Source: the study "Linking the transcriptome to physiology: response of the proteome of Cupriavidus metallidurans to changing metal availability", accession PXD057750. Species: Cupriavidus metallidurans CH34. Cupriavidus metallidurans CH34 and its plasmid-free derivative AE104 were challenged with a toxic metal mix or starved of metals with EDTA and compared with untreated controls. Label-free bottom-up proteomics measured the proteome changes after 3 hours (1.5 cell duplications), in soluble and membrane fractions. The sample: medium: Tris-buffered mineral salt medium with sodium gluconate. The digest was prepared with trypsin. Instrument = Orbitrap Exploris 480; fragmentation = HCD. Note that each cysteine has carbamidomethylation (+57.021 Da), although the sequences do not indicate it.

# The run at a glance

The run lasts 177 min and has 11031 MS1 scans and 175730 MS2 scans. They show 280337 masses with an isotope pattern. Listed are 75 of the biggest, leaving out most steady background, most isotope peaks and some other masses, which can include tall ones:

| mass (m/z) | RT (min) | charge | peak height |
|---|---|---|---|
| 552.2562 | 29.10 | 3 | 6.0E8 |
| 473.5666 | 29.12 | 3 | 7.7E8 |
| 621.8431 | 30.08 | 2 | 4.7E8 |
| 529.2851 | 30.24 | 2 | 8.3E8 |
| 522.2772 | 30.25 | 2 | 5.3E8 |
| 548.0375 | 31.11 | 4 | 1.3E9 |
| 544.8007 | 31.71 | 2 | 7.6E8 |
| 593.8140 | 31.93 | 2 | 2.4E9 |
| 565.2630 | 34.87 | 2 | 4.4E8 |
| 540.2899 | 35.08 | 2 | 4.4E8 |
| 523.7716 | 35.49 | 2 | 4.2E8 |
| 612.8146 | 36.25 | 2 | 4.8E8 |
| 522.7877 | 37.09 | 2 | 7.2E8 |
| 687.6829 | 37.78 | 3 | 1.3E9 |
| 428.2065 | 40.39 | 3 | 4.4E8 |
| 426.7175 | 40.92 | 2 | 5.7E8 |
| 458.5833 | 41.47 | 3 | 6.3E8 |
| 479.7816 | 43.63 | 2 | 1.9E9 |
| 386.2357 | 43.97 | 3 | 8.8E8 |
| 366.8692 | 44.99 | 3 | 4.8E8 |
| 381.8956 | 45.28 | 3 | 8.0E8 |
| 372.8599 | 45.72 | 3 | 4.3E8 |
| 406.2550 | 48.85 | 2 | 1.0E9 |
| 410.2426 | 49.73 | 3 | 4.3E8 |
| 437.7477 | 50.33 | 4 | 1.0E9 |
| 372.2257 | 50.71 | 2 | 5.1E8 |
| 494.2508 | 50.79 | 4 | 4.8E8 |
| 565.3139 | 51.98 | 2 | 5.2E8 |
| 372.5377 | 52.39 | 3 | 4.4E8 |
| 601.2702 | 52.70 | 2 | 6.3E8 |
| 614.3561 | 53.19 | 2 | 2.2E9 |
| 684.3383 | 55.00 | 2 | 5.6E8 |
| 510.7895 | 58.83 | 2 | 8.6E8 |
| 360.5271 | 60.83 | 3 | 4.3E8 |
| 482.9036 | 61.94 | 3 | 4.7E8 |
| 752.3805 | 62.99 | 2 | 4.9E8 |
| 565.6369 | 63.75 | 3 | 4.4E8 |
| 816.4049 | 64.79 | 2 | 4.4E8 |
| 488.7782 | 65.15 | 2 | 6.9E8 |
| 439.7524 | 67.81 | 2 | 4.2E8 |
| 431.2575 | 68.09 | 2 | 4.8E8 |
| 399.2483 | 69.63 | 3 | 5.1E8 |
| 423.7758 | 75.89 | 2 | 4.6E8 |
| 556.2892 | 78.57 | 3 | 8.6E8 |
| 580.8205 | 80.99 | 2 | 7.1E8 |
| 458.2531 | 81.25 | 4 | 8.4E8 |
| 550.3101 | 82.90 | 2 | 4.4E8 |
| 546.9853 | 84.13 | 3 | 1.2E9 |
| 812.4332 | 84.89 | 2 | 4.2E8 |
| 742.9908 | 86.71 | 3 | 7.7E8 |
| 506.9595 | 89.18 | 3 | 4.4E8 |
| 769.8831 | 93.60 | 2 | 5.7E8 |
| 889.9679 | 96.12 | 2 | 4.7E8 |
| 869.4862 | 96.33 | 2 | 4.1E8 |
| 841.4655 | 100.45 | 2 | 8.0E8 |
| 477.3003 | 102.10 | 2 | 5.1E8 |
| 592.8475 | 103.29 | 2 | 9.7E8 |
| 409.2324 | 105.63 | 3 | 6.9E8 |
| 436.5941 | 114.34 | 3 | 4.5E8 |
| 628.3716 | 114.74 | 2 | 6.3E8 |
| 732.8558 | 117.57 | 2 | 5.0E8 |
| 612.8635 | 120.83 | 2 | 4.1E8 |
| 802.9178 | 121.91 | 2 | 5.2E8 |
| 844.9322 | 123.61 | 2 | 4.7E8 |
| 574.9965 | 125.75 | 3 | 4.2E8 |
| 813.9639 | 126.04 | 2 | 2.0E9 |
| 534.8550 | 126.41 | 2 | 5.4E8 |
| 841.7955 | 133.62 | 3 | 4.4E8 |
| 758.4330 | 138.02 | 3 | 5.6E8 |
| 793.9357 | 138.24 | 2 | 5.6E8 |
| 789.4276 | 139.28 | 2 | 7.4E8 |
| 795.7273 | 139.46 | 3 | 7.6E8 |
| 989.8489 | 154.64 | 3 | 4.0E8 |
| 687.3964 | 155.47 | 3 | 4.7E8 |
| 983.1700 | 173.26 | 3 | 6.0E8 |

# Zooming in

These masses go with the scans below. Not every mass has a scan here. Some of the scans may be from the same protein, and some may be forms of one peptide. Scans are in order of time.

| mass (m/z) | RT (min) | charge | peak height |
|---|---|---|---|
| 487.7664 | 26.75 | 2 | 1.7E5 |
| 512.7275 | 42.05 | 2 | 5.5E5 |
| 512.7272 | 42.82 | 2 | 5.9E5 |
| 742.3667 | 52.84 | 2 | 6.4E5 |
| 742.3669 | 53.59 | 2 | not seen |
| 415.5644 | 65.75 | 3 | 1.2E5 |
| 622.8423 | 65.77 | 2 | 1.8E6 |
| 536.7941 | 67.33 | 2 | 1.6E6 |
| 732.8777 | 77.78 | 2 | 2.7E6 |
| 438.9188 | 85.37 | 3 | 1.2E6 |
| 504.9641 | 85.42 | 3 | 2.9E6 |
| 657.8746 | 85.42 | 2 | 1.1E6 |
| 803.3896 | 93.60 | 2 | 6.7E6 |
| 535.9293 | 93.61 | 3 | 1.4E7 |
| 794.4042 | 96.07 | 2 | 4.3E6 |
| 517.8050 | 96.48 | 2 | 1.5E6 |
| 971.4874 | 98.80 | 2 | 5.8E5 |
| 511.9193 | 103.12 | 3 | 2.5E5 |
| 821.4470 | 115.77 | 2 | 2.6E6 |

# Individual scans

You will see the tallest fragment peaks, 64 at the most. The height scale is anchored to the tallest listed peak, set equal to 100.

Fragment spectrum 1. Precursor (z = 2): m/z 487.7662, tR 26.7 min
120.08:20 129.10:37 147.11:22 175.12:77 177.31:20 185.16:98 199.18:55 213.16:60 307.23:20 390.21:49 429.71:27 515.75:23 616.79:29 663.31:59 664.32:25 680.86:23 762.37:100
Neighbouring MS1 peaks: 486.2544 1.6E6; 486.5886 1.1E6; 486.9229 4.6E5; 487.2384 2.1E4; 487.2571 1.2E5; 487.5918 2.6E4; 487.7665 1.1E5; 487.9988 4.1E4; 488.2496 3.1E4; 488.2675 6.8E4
Identified fragments:
| m/z | ion |
|---|---|
| 762.37 | y8 |
| 185.16 | a2 |
| 175.12 | y1 |
| 213.16 | b2 |
| 663.31 | y7 |
| 390.21 | y4 |
Plausible peptides: {"VIVSADAGSR": "85%"}
Protein: Propionate--CoA ligase (prpE, Q1LL94)

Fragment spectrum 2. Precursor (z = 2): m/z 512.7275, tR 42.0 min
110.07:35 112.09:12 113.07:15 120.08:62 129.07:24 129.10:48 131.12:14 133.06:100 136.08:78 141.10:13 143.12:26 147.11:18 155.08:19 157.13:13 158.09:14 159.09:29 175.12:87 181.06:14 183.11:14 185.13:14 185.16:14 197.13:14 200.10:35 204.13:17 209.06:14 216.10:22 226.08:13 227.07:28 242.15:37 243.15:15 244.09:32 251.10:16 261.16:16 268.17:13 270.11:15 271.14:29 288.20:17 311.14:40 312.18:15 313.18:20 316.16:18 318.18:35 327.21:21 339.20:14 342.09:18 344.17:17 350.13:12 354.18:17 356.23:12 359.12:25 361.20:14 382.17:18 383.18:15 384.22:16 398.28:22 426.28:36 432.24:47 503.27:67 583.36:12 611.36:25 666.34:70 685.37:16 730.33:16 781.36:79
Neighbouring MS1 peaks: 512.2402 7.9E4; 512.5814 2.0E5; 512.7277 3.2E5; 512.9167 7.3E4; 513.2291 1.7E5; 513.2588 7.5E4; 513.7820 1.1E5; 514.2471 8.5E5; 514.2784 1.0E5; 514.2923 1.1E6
Identified fragments:
| m/z | ion |
|---|---|
| 175.12 | y1 |
| 781.36 | y6 |
| 136.08 | imm(Y) |
| 666.34 | y5 |
| 503.27 | y4 |
| 432.24 | y3 |
| 244.09 | b2 |
| 159.09 | imm(W) |
| 227.07 | b2-NH3 |
| 359.12 | b3 |
| 216.10 | a2 |
| 342.09 | b3-NH3 |
| 344.17 | y2-NH3 |
| 158.09 | y1-NH3 |
| 361.20 | y2 |
| 226.08 | b2-H2O |
| 112.09 | imm(R-NH3) |
| 350.13 | int. DYA |
Plausible peptides: {"DQDYAAWR": "99%"}
Protein: Propionate--CoA ligase (prpE, Q1LL94)

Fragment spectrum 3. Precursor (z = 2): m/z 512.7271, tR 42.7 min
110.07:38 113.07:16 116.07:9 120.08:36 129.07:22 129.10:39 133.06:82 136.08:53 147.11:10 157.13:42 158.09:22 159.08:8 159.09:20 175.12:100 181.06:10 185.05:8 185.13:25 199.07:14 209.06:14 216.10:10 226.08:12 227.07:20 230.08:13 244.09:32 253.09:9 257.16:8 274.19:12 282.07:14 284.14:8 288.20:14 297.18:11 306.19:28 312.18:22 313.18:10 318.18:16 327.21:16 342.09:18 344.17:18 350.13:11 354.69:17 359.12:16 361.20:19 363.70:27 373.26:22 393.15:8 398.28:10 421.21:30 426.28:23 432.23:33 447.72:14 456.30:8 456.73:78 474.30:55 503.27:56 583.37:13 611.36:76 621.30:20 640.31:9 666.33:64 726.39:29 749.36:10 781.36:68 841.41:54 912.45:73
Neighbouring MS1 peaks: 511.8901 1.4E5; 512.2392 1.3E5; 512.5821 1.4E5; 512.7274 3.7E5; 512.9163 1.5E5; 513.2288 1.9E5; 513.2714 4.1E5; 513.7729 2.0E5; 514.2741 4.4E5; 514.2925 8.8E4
Same precursor as scan 2. The peaks in common include scan 2's b2, b3, y1, y2, y3, y4, y5 and y6.
Identified fragments:
| m/z | ion |
|---|---|
| 175.12 | y1 |
| 781.36 | y6 |
| 666.33 | y5 |
| 503.27 | y4 |
| 136.08 | imm(Y) |
| 432.23 | y3 |
| 244.09 | b2 |
| 158.09 | y1-NH3 |
| 227.07 | b2-NH3 |
| 159.09 | imm(W) |
| 361.20 | y2 |
| 342.09 | b3-NH3 |
| 344.17 | y2-NH3 |
| 359.12 | b3 |
| 226.08 | b2-H2O |
| 350.13 | int. DYA |
| 216.10 | a2 |
Plausible peptides: {"DQDYAAWR": "99%"}
Protein: Propionate--CoA ligase (prpE, Q1LL94)

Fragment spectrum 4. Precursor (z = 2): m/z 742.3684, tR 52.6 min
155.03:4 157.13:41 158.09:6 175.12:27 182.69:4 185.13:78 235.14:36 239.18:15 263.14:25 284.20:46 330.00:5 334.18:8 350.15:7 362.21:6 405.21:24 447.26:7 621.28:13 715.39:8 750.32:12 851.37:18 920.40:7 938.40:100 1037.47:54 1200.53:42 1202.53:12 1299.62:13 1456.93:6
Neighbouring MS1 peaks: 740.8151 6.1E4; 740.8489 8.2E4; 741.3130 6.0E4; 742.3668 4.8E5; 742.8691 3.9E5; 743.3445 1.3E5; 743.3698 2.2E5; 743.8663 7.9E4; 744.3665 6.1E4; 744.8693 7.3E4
Identified fragments:
| m/z | ion |
|---|---|
| 938.40 | y8 |
| 185.13 | b2 |
| 1037.47 | y9 |
| 284.20 | b3 |
| 1200.53 | y10 |
| 157.13 | a2 |
| 235.14 | int. VY-CO |
| 175.12 | y1 |
| 263.14 | int. VY |
| 405.21 | y3 |
| 851.37 | y7 |
| 621.28 | y5 |
| 1299.62 | y11 |
| 750.32 | y6 |
| 920.40 | y8-H2O |
| 447.26 | b4 |
| 362.21 | int. VYV |
| 158.09 | y1-NH3 |
Plausible peptides: {"ALVYVSTETDTER": "99%"}
Protein: Propionate--CoA ligase (prpE, Q1LL94)

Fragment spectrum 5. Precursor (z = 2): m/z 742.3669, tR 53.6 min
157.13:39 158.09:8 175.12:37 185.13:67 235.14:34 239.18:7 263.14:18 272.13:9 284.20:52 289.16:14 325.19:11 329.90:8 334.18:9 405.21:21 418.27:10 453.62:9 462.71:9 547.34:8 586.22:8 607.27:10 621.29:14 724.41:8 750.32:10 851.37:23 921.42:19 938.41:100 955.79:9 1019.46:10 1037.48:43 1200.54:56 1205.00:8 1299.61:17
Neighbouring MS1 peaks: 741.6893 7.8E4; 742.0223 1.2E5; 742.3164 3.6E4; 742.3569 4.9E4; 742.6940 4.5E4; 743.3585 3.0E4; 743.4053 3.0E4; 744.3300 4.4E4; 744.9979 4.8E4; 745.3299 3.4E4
The same precursor as scan 4. The peaks in common include scan 4's y3, y5, y6, y7, y8, y9, y10 and y11.
Identified fragments:
| m/z | ion |
|---|---|
| 938.41 | y8 |
| 185.13 | b2 |
| 1200.54 | y10 |
| 284.20 | b3 |
| 1037.48 | y9 |
| 157.13 | a2 |
| 175.12 | y1 |
| 235.14 | int. VY-CO |
| 851.37 | y7 |
| 405.21 | y3 |
| 263.14 | int. VY |
| 1299.61 | y11 |
| 621.29 | y5 |
| 750.32 | y6 |
| 1019.46 | y9-H2O |
| 158.09 | y1-NH3 |
Plausible peptides: {"ALVYVSTETDTER": "99%"}
Protein: Propionate--CoA ligase (prpE, Q1LL94)

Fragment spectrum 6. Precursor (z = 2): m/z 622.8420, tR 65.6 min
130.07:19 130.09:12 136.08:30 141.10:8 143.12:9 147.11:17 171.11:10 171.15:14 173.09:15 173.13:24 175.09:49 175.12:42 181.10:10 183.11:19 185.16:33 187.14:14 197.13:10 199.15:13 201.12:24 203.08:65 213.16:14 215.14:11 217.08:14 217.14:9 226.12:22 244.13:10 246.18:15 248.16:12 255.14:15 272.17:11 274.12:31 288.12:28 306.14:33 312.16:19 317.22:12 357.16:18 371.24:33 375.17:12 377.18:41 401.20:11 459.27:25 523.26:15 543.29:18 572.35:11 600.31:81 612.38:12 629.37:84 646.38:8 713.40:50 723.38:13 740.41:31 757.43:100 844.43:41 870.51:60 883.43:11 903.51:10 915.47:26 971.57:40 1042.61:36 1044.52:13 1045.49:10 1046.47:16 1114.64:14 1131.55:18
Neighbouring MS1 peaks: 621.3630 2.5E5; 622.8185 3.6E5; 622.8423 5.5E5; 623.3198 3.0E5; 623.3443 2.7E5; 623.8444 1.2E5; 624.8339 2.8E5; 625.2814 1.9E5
Identified fragments:
| m/z | ion |
|---|---|
| 757.43 | y7 |
| 629.37 | y6 |
| 203.08 | b2 |
| 870.51 | y8 |
| 175.09 | a2 |
| 175.12 | y1 |
| 971.57 | y9 |
| 1042.61 | y10 |
| 274.12 | b3 |
| 740.41 | y7-NH3 |
| 459.27 | y4 |
| 226.12 | int. AAT-H2O |
| 357.16 | b4-H2O |
| 375.17 | b4 |
| 572.35 | y5 |
| 244.13 | int. AAT |
Plausible peptides: {"MAATLQGLGVQR": "99%"}
Protein: Propionate--CoA ligase (prpE, Q1LL94)
Further peaks fit a co-eluting peptide: LSEAMLGGDVPR/2 at m/z 622.82, with b2 201.12, y2 272.17, y3 371.24, b4 401.20, y5 543.29, y6 600.31, y7 713.40, y8 844.43, y9 915.47, y10 1044.52, y11 1131.55

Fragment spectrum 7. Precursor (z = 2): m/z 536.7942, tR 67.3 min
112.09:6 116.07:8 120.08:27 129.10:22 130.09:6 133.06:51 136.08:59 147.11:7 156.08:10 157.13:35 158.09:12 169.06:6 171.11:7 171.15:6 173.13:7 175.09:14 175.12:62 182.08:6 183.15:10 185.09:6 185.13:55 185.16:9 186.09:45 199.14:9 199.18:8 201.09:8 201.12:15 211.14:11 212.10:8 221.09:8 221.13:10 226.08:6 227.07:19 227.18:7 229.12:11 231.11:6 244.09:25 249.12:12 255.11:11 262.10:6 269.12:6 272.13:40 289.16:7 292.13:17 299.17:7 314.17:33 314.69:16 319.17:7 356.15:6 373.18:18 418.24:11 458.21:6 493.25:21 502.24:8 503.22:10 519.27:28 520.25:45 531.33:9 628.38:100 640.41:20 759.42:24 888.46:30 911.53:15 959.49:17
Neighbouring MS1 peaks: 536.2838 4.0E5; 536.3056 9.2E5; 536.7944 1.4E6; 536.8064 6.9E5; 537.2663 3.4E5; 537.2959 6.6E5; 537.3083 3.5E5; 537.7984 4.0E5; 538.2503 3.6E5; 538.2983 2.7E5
Identified fragments:
| m/z | ion |
|---|---|
| 628.38 | y6 |
| 175.12 | y1 |
| 185.13 | b2 |
| 157.13 | a2 |
| 314.17 | b3 |
| 888.46 | y8 |
| 759.42 | y7 |
| 959.49 | y9 |
| 314.69 | y6++ |
| 158.09 | y1-NH3 |
| 418.24 | y4 |
| 531.33 | y5 |
| 319.17 | y3 |
| 112.09 | imm(R-NH3) |
Plausible peptides: {"LAEMPLVSGR": "99%"}
Protein: Propionate--CoA ligase (prpE, Q1LL94)

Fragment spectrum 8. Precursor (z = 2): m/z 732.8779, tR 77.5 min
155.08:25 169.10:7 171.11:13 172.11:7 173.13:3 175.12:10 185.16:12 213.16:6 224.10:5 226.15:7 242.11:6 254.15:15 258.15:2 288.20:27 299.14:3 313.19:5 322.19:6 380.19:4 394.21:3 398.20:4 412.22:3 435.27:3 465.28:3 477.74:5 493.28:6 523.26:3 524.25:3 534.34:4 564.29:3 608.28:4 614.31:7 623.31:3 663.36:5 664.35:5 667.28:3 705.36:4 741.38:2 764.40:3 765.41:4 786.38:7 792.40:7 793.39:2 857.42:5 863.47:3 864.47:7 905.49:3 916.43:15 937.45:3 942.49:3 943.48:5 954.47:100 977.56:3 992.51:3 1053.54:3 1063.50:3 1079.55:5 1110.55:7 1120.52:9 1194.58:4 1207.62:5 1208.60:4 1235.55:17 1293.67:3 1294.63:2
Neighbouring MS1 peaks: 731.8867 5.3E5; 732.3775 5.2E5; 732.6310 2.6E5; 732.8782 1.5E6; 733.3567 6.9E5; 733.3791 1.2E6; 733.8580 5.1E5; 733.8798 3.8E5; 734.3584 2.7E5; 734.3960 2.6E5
Identified fragments:
| m/z | ion |
|---|---|
| 954.47 | y8 |
| 288.20 | y2 |
| 155.08 | int. PG |
| 254.15 | int. PGV |
| 171.11 | b2 |
| 175.12 | y1 |
| 1110.55 | y10 |
| 786.38 | y6 |
| 169.10 | int. PA |
| 493.28 | b6-H2O |
| 242.11 | int. GSP |
| 224.10 | int. GSP-H2O |
| 477.74 | y8++ |
| 857.42 | y7 |
| 1207.62 | y11 |
| 667.28 | int. PAYGYD |
| 1053.54 | y9 |
| 623.31 | y5 |
| 299.14 | int. GSPG |
| 394.21 | b5-H2O |
| 937.45 | y8-NH3 |
| 412.22 | b5 |
| 258.15 | b3 |
| 1294.63 | y12 |
Plausible peptides: {"LGSPGVPAYGYDLR": "99%"}
Protein: Propionate--CoA ligase (prpE, Q1LL94)
Further peaks fit a co-eluting peptide: LAHIVPNHETDVTAESVVAPNEVEQVK/4 at m/z 732.13, with b3 322.19, b4 435.27, b5 534.34, y8 942.49

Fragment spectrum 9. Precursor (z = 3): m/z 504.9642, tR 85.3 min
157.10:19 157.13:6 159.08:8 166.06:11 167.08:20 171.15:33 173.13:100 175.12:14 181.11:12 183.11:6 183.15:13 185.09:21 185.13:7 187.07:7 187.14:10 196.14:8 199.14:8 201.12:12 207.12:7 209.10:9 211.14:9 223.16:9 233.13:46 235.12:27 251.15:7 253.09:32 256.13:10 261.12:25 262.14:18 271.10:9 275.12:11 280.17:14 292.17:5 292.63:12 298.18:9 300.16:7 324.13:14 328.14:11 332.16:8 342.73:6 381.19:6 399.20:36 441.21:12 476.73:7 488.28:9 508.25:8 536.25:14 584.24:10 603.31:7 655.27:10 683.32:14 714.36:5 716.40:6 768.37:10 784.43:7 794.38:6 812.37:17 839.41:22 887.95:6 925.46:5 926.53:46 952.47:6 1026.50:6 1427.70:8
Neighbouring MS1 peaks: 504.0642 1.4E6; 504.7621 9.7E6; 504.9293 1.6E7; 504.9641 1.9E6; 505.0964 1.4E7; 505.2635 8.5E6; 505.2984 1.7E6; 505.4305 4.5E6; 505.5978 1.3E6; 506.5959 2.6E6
Identified fragments:
| m/z | ion |
|---|---|
| 926.53 | y8 |
| 171.15 | a2 |
| 175.12 | y1 |
| 488.28 | y4 |
| 199.14 | b2 |
| 603.31 | y5 |
| 716.40 | y6 |
Plausible peptides: {"VVPYKPLLDEAIR": "90%"}
Protein: Propionate--CoA ligase (prpE, Q1LL94)

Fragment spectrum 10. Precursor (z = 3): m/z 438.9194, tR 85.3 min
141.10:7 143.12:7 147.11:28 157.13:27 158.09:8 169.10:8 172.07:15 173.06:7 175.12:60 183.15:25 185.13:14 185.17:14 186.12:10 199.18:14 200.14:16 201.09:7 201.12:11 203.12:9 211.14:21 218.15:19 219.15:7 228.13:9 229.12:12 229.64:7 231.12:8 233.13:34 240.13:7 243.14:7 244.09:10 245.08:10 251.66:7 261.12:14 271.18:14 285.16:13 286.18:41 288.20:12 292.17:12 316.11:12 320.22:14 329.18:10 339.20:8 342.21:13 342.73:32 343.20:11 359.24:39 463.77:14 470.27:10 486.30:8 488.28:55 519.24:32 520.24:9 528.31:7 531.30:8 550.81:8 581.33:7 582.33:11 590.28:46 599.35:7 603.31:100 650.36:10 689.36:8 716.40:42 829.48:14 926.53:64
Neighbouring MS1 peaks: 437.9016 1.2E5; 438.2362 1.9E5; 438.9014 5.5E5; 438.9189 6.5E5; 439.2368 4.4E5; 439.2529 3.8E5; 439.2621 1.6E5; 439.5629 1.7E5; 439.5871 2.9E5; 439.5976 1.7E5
Relative to scan 9, this peptide measures about 198.13 Da lighter. The peaks in common include that scan's y1, y4, y5, y6 and y8.
Identified fragments:
| m/z | ion |
|---|---|
| 603.31 | y5 |
| 926.53 | y8 |
| 175.12 | y1 |
| 488.28 | y4 |
| 716.40 | y6 |
| 359.24 | y3 |
| 233.13 | a2 |
| 157.13 | int. AI-CO |
| 183.15 | int. PL-CO |
| 211.14 | int. PL |
| 271.18 | y2-NH3 |
| 261.12 | b2 |
| 185.13 | int. AI |
| 829.48 | y7 |
| 463.77 | y8++ |
| 229.12 | int. LD |
| 292.17 | int. YK |
| 288.20 | y2 |
| 316.11 | int. DEA |
| 201.12 | int. LD-CO |
| 582.33 | b5-NH3 |
| 245.08 | int. DE |
| 470.27 | y4-H2O |
| 158.09 | y1-NH3 |
| 201.09 | int. EA |
Plausible peptides: {"PYKPLLDEAIR": "99%"}
Protein: Propionate--CoA ligase (prpE, Q1LL94)

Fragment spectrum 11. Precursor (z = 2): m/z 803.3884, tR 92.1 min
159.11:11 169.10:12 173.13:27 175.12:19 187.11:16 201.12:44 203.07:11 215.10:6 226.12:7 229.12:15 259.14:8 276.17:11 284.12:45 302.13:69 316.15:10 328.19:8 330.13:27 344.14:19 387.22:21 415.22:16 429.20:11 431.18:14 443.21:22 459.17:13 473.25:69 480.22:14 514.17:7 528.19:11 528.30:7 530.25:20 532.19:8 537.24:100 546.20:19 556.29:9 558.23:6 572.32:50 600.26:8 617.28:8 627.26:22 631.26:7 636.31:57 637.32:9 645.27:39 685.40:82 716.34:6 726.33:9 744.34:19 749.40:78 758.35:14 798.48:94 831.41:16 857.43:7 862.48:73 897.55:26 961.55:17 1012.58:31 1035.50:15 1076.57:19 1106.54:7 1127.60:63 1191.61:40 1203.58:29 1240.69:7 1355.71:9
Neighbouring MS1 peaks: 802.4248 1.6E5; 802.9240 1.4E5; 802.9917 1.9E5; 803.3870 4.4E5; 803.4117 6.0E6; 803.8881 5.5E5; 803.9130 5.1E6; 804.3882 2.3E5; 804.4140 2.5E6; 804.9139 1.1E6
Identified fragments:
| m/z | ion |
|---|---|
| 201.12 | b2 |
| 1203.58 | y11 |
| 173.13 | a2 |
| 175.12 | y1 |
| 831.41 | y7 |
| 1035.50 | y9 |
| 1106.54 | y10 |
Plausible peptides: {"SLSDPAGFWAEQAAR": "90%"}
Protein: Propionate--CoA ligase (prpE, Q1LL94)
Further peaks fit a co-eluting peptide: VSDIDDVILVGGM(+15.99)TR/2 at m/z 803.41, with b2 187.11, y2 276.17, b3 302.13, b4 415.22, y4 480.22, b5 530.25, y5 537.24, y6 636.31, b6 645.27, b7 744.34, y7 749.40, b8 857.43, y8 862.48, y9 961.55, y10 1076.57, y11 1191.61

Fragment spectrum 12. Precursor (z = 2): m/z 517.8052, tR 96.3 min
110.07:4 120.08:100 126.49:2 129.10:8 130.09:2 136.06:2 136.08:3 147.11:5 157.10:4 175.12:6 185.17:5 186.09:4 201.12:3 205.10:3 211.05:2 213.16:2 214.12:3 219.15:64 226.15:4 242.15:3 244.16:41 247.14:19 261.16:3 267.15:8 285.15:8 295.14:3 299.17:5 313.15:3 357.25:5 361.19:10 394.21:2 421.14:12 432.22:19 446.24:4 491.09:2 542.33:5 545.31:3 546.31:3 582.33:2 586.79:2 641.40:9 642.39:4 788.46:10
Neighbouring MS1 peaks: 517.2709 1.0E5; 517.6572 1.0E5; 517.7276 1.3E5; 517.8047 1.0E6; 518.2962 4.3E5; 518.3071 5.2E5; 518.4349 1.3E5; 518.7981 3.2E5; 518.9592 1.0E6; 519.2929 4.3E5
Identified fragments:
| m/z | ion |
|---|---|
| 120.08 | imm(F) |
| 219.15 | a2 |
| 244.16 | y2 |
| 247.14 | b2 |
| 432.22 | int. FVNA |
| 361.19 | int. FVN |
| 788.46 | y7 |
| 641.40 | y6 |
| 129.10 | y1-H2O |
| 267.15 | int. FF-CO |
| 285.15 | int. VNA |
| 357.25 | y3 |
| 147.11 | y1 |
| 299.17 | int. NAL |
| 542.33 | y5 |
| 186.09 | int. NA |
| 226.15 | y2-H2O |
| 295.14 | int. FF |
| 214.12 | int. VN |
| 394.21 | b3 |
| 130.09 | y1-NH3 |
Plausible peptides: {"VFFVNALPK": "99%"}
Protein: Propionate--CoA ligase (prpE, Q1LL94)

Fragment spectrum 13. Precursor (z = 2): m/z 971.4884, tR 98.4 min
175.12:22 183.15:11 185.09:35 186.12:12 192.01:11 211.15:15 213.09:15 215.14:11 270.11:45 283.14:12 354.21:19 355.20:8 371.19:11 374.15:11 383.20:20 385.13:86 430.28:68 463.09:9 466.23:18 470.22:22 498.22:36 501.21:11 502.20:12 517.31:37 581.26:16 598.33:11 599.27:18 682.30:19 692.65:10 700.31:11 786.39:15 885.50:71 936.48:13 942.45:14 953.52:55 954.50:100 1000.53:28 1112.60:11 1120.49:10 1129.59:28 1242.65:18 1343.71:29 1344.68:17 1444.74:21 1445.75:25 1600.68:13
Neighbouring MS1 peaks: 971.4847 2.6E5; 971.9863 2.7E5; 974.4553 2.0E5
Identified fragments:
| m/z | ion |
|---|---|
| 385.13 | b4 |
| 885.50 | y8 |
| 270.11 | b3 |
| 498.22 | b5 |
| 185.09 | a2 |
| 1343.71 | y12 |
| 1129.59 | y10 |
| 1000.53 | y9 |
| 1445.75 | y13 isotope |
| 470.22 | a5 |
| 1444.74 | y13 |
| 383.20 | int. PGDL |
| 682.30 | b7-H2O |
| 599.27 | b6 |
| 1242.65 | y11 |
| 581.26 | b6-H2O |
| 213.09 | b2 |
| 942.45 | b9 |
| 215.14 | int. LT |
| 700.31 | b7 |
| 371.19 | int. LEQ |
Plausible peptides: {"DPGDLTTIEDPTALEQVK": "99%"}
Protein: Propionate--CoA ligase (prpE, Q1LL94)

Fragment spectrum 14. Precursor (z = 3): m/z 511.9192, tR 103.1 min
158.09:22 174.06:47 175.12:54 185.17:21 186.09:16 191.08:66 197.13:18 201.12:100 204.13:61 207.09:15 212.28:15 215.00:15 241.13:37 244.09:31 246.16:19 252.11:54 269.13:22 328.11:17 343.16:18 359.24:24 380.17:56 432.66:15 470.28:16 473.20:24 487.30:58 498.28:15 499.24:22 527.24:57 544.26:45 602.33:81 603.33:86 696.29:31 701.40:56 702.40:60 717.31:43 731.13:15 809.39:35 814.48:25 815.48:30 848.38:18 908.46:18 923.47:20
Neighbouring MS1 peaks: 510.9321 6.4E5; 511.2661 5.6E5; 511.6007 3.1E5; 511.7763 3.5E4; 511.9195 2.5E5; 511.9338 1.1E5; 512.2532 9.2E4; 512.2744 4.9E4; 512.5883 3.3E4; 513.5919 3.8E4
Identified fragments: none made
Plausible peptides: unidentified

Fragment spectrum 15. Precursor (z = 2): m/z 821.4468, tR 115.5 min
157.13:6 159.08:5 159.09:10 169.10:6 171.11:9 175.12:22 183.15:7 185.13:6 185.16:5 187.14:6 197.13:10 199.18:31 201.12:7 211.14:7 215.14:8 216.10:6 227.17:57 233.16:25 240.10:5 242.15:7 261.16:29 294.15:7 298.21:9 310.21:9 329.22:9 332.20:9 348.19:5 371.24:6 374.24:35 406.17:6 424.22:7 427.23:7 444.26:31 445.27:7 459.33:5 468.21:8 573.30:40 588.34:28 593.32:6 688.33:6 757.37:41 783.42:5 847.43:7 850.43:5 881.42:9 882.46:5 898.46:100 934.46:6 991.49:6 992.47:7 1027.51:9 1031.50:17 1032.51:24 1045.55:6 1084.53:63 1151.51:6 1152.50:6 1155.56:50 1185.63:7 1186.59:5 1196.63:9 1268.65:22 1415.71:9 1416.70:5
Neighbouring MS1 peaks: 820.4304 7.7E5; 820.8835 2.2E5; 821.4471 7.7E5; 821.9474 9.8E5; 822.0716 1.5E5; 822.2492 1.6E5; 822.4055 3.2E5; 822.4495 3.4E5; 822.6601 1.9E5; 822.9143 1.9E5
Identified fragments:
| m/z | ion |
|---|---|
| 898.46 | y8 |
| 1084.53 | y10 |
| 227.17 | b2 |
| 1155.56 | y11 |
| 573.30 | y5 |
| 374.24 | b3 |
| 444.26 | y4 |
| 199.18 | a2 |
| 261.16 | int. LF |
| 233.16 | int. LF-CO |
| 175.12 | y1 |
| 1268.65 | y12 |
| 332.20 | int. FLA |
| 1415.71 | y13 |
| 1027.51 | y9 |
| 242.15 | int. LAG |
| 183.15 | int. PL-CO |
| 211.14 | int. PL |
| 427.23 | y4-NH3 |
| 157.13 | int. LA-CO |
| 185.13 | int. LA |
| 688.33 | y6 |
Plausible peptides: {"LLFLAGEPLDEPTAR": "99%"}
Protein: Propionate--CoA ligase (prpE, Q1LL94)

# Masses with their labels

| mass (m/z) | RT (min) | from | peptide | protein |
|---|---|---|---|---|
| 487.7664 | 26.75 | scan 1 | VIVSADAGSR | prpE |
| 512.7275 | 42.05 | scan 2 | DQDYAAWR | prpE |
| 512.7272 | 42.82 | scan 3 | DQDYAAWR | prpE |
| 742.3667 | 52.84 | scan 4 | ALVYVSTETDTER | prpE |
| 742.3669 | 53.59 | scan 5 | ALVYVSTETDTER | prpE |
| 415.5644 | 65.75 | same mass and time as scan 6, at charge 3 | MAATLQGLGVQR | prpE |
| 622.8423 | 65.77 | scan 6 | MAATLQGLGVQR | prpE |
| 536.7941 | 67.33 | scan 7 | LAEMPLVSGR | prpE |
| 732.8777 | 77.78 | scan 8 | LGSPGVPAYGYDLR | prpE |
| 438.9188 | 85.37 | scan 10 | PYKPLLDEAIR | prpE |
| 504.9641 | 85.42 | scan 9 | VVPYKPLLDEAIR | prpE |
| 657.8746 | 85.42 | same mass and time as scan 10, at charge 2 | PYKPLLDEAIR | prpE |
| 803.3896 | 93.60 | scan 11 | SLSDPAGFWAEQAAR | prpE |
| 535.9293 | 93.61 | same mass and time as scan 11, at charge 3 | SLSDPAGFWAEQAAR | prpE |
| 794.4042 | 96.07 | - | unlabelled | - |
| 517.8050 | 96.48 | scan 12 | VFFVNALPK | prpE |
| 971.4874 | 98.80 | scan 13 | DPGDLTTIEDPTALEQVK | prpE |
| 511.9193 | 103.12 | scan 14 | unlabelled | - |
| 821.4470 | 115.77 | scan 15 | LLFLAGEPLDEPTAR | prpE |

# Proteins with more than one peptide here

- Scans 1, 2, 3, 4, 5, 6, 7, 8, 9, 10, 11, 12, 13 and 15: 12 peptides of Propionate--CoA ligase (prpE, Q1LL94). These scans cover residues 11-25, 71-83, 97-108, 159-168, 172-184, 200-217, 359-373, 410-423, 581-589 and 608-625 of its 629 residues.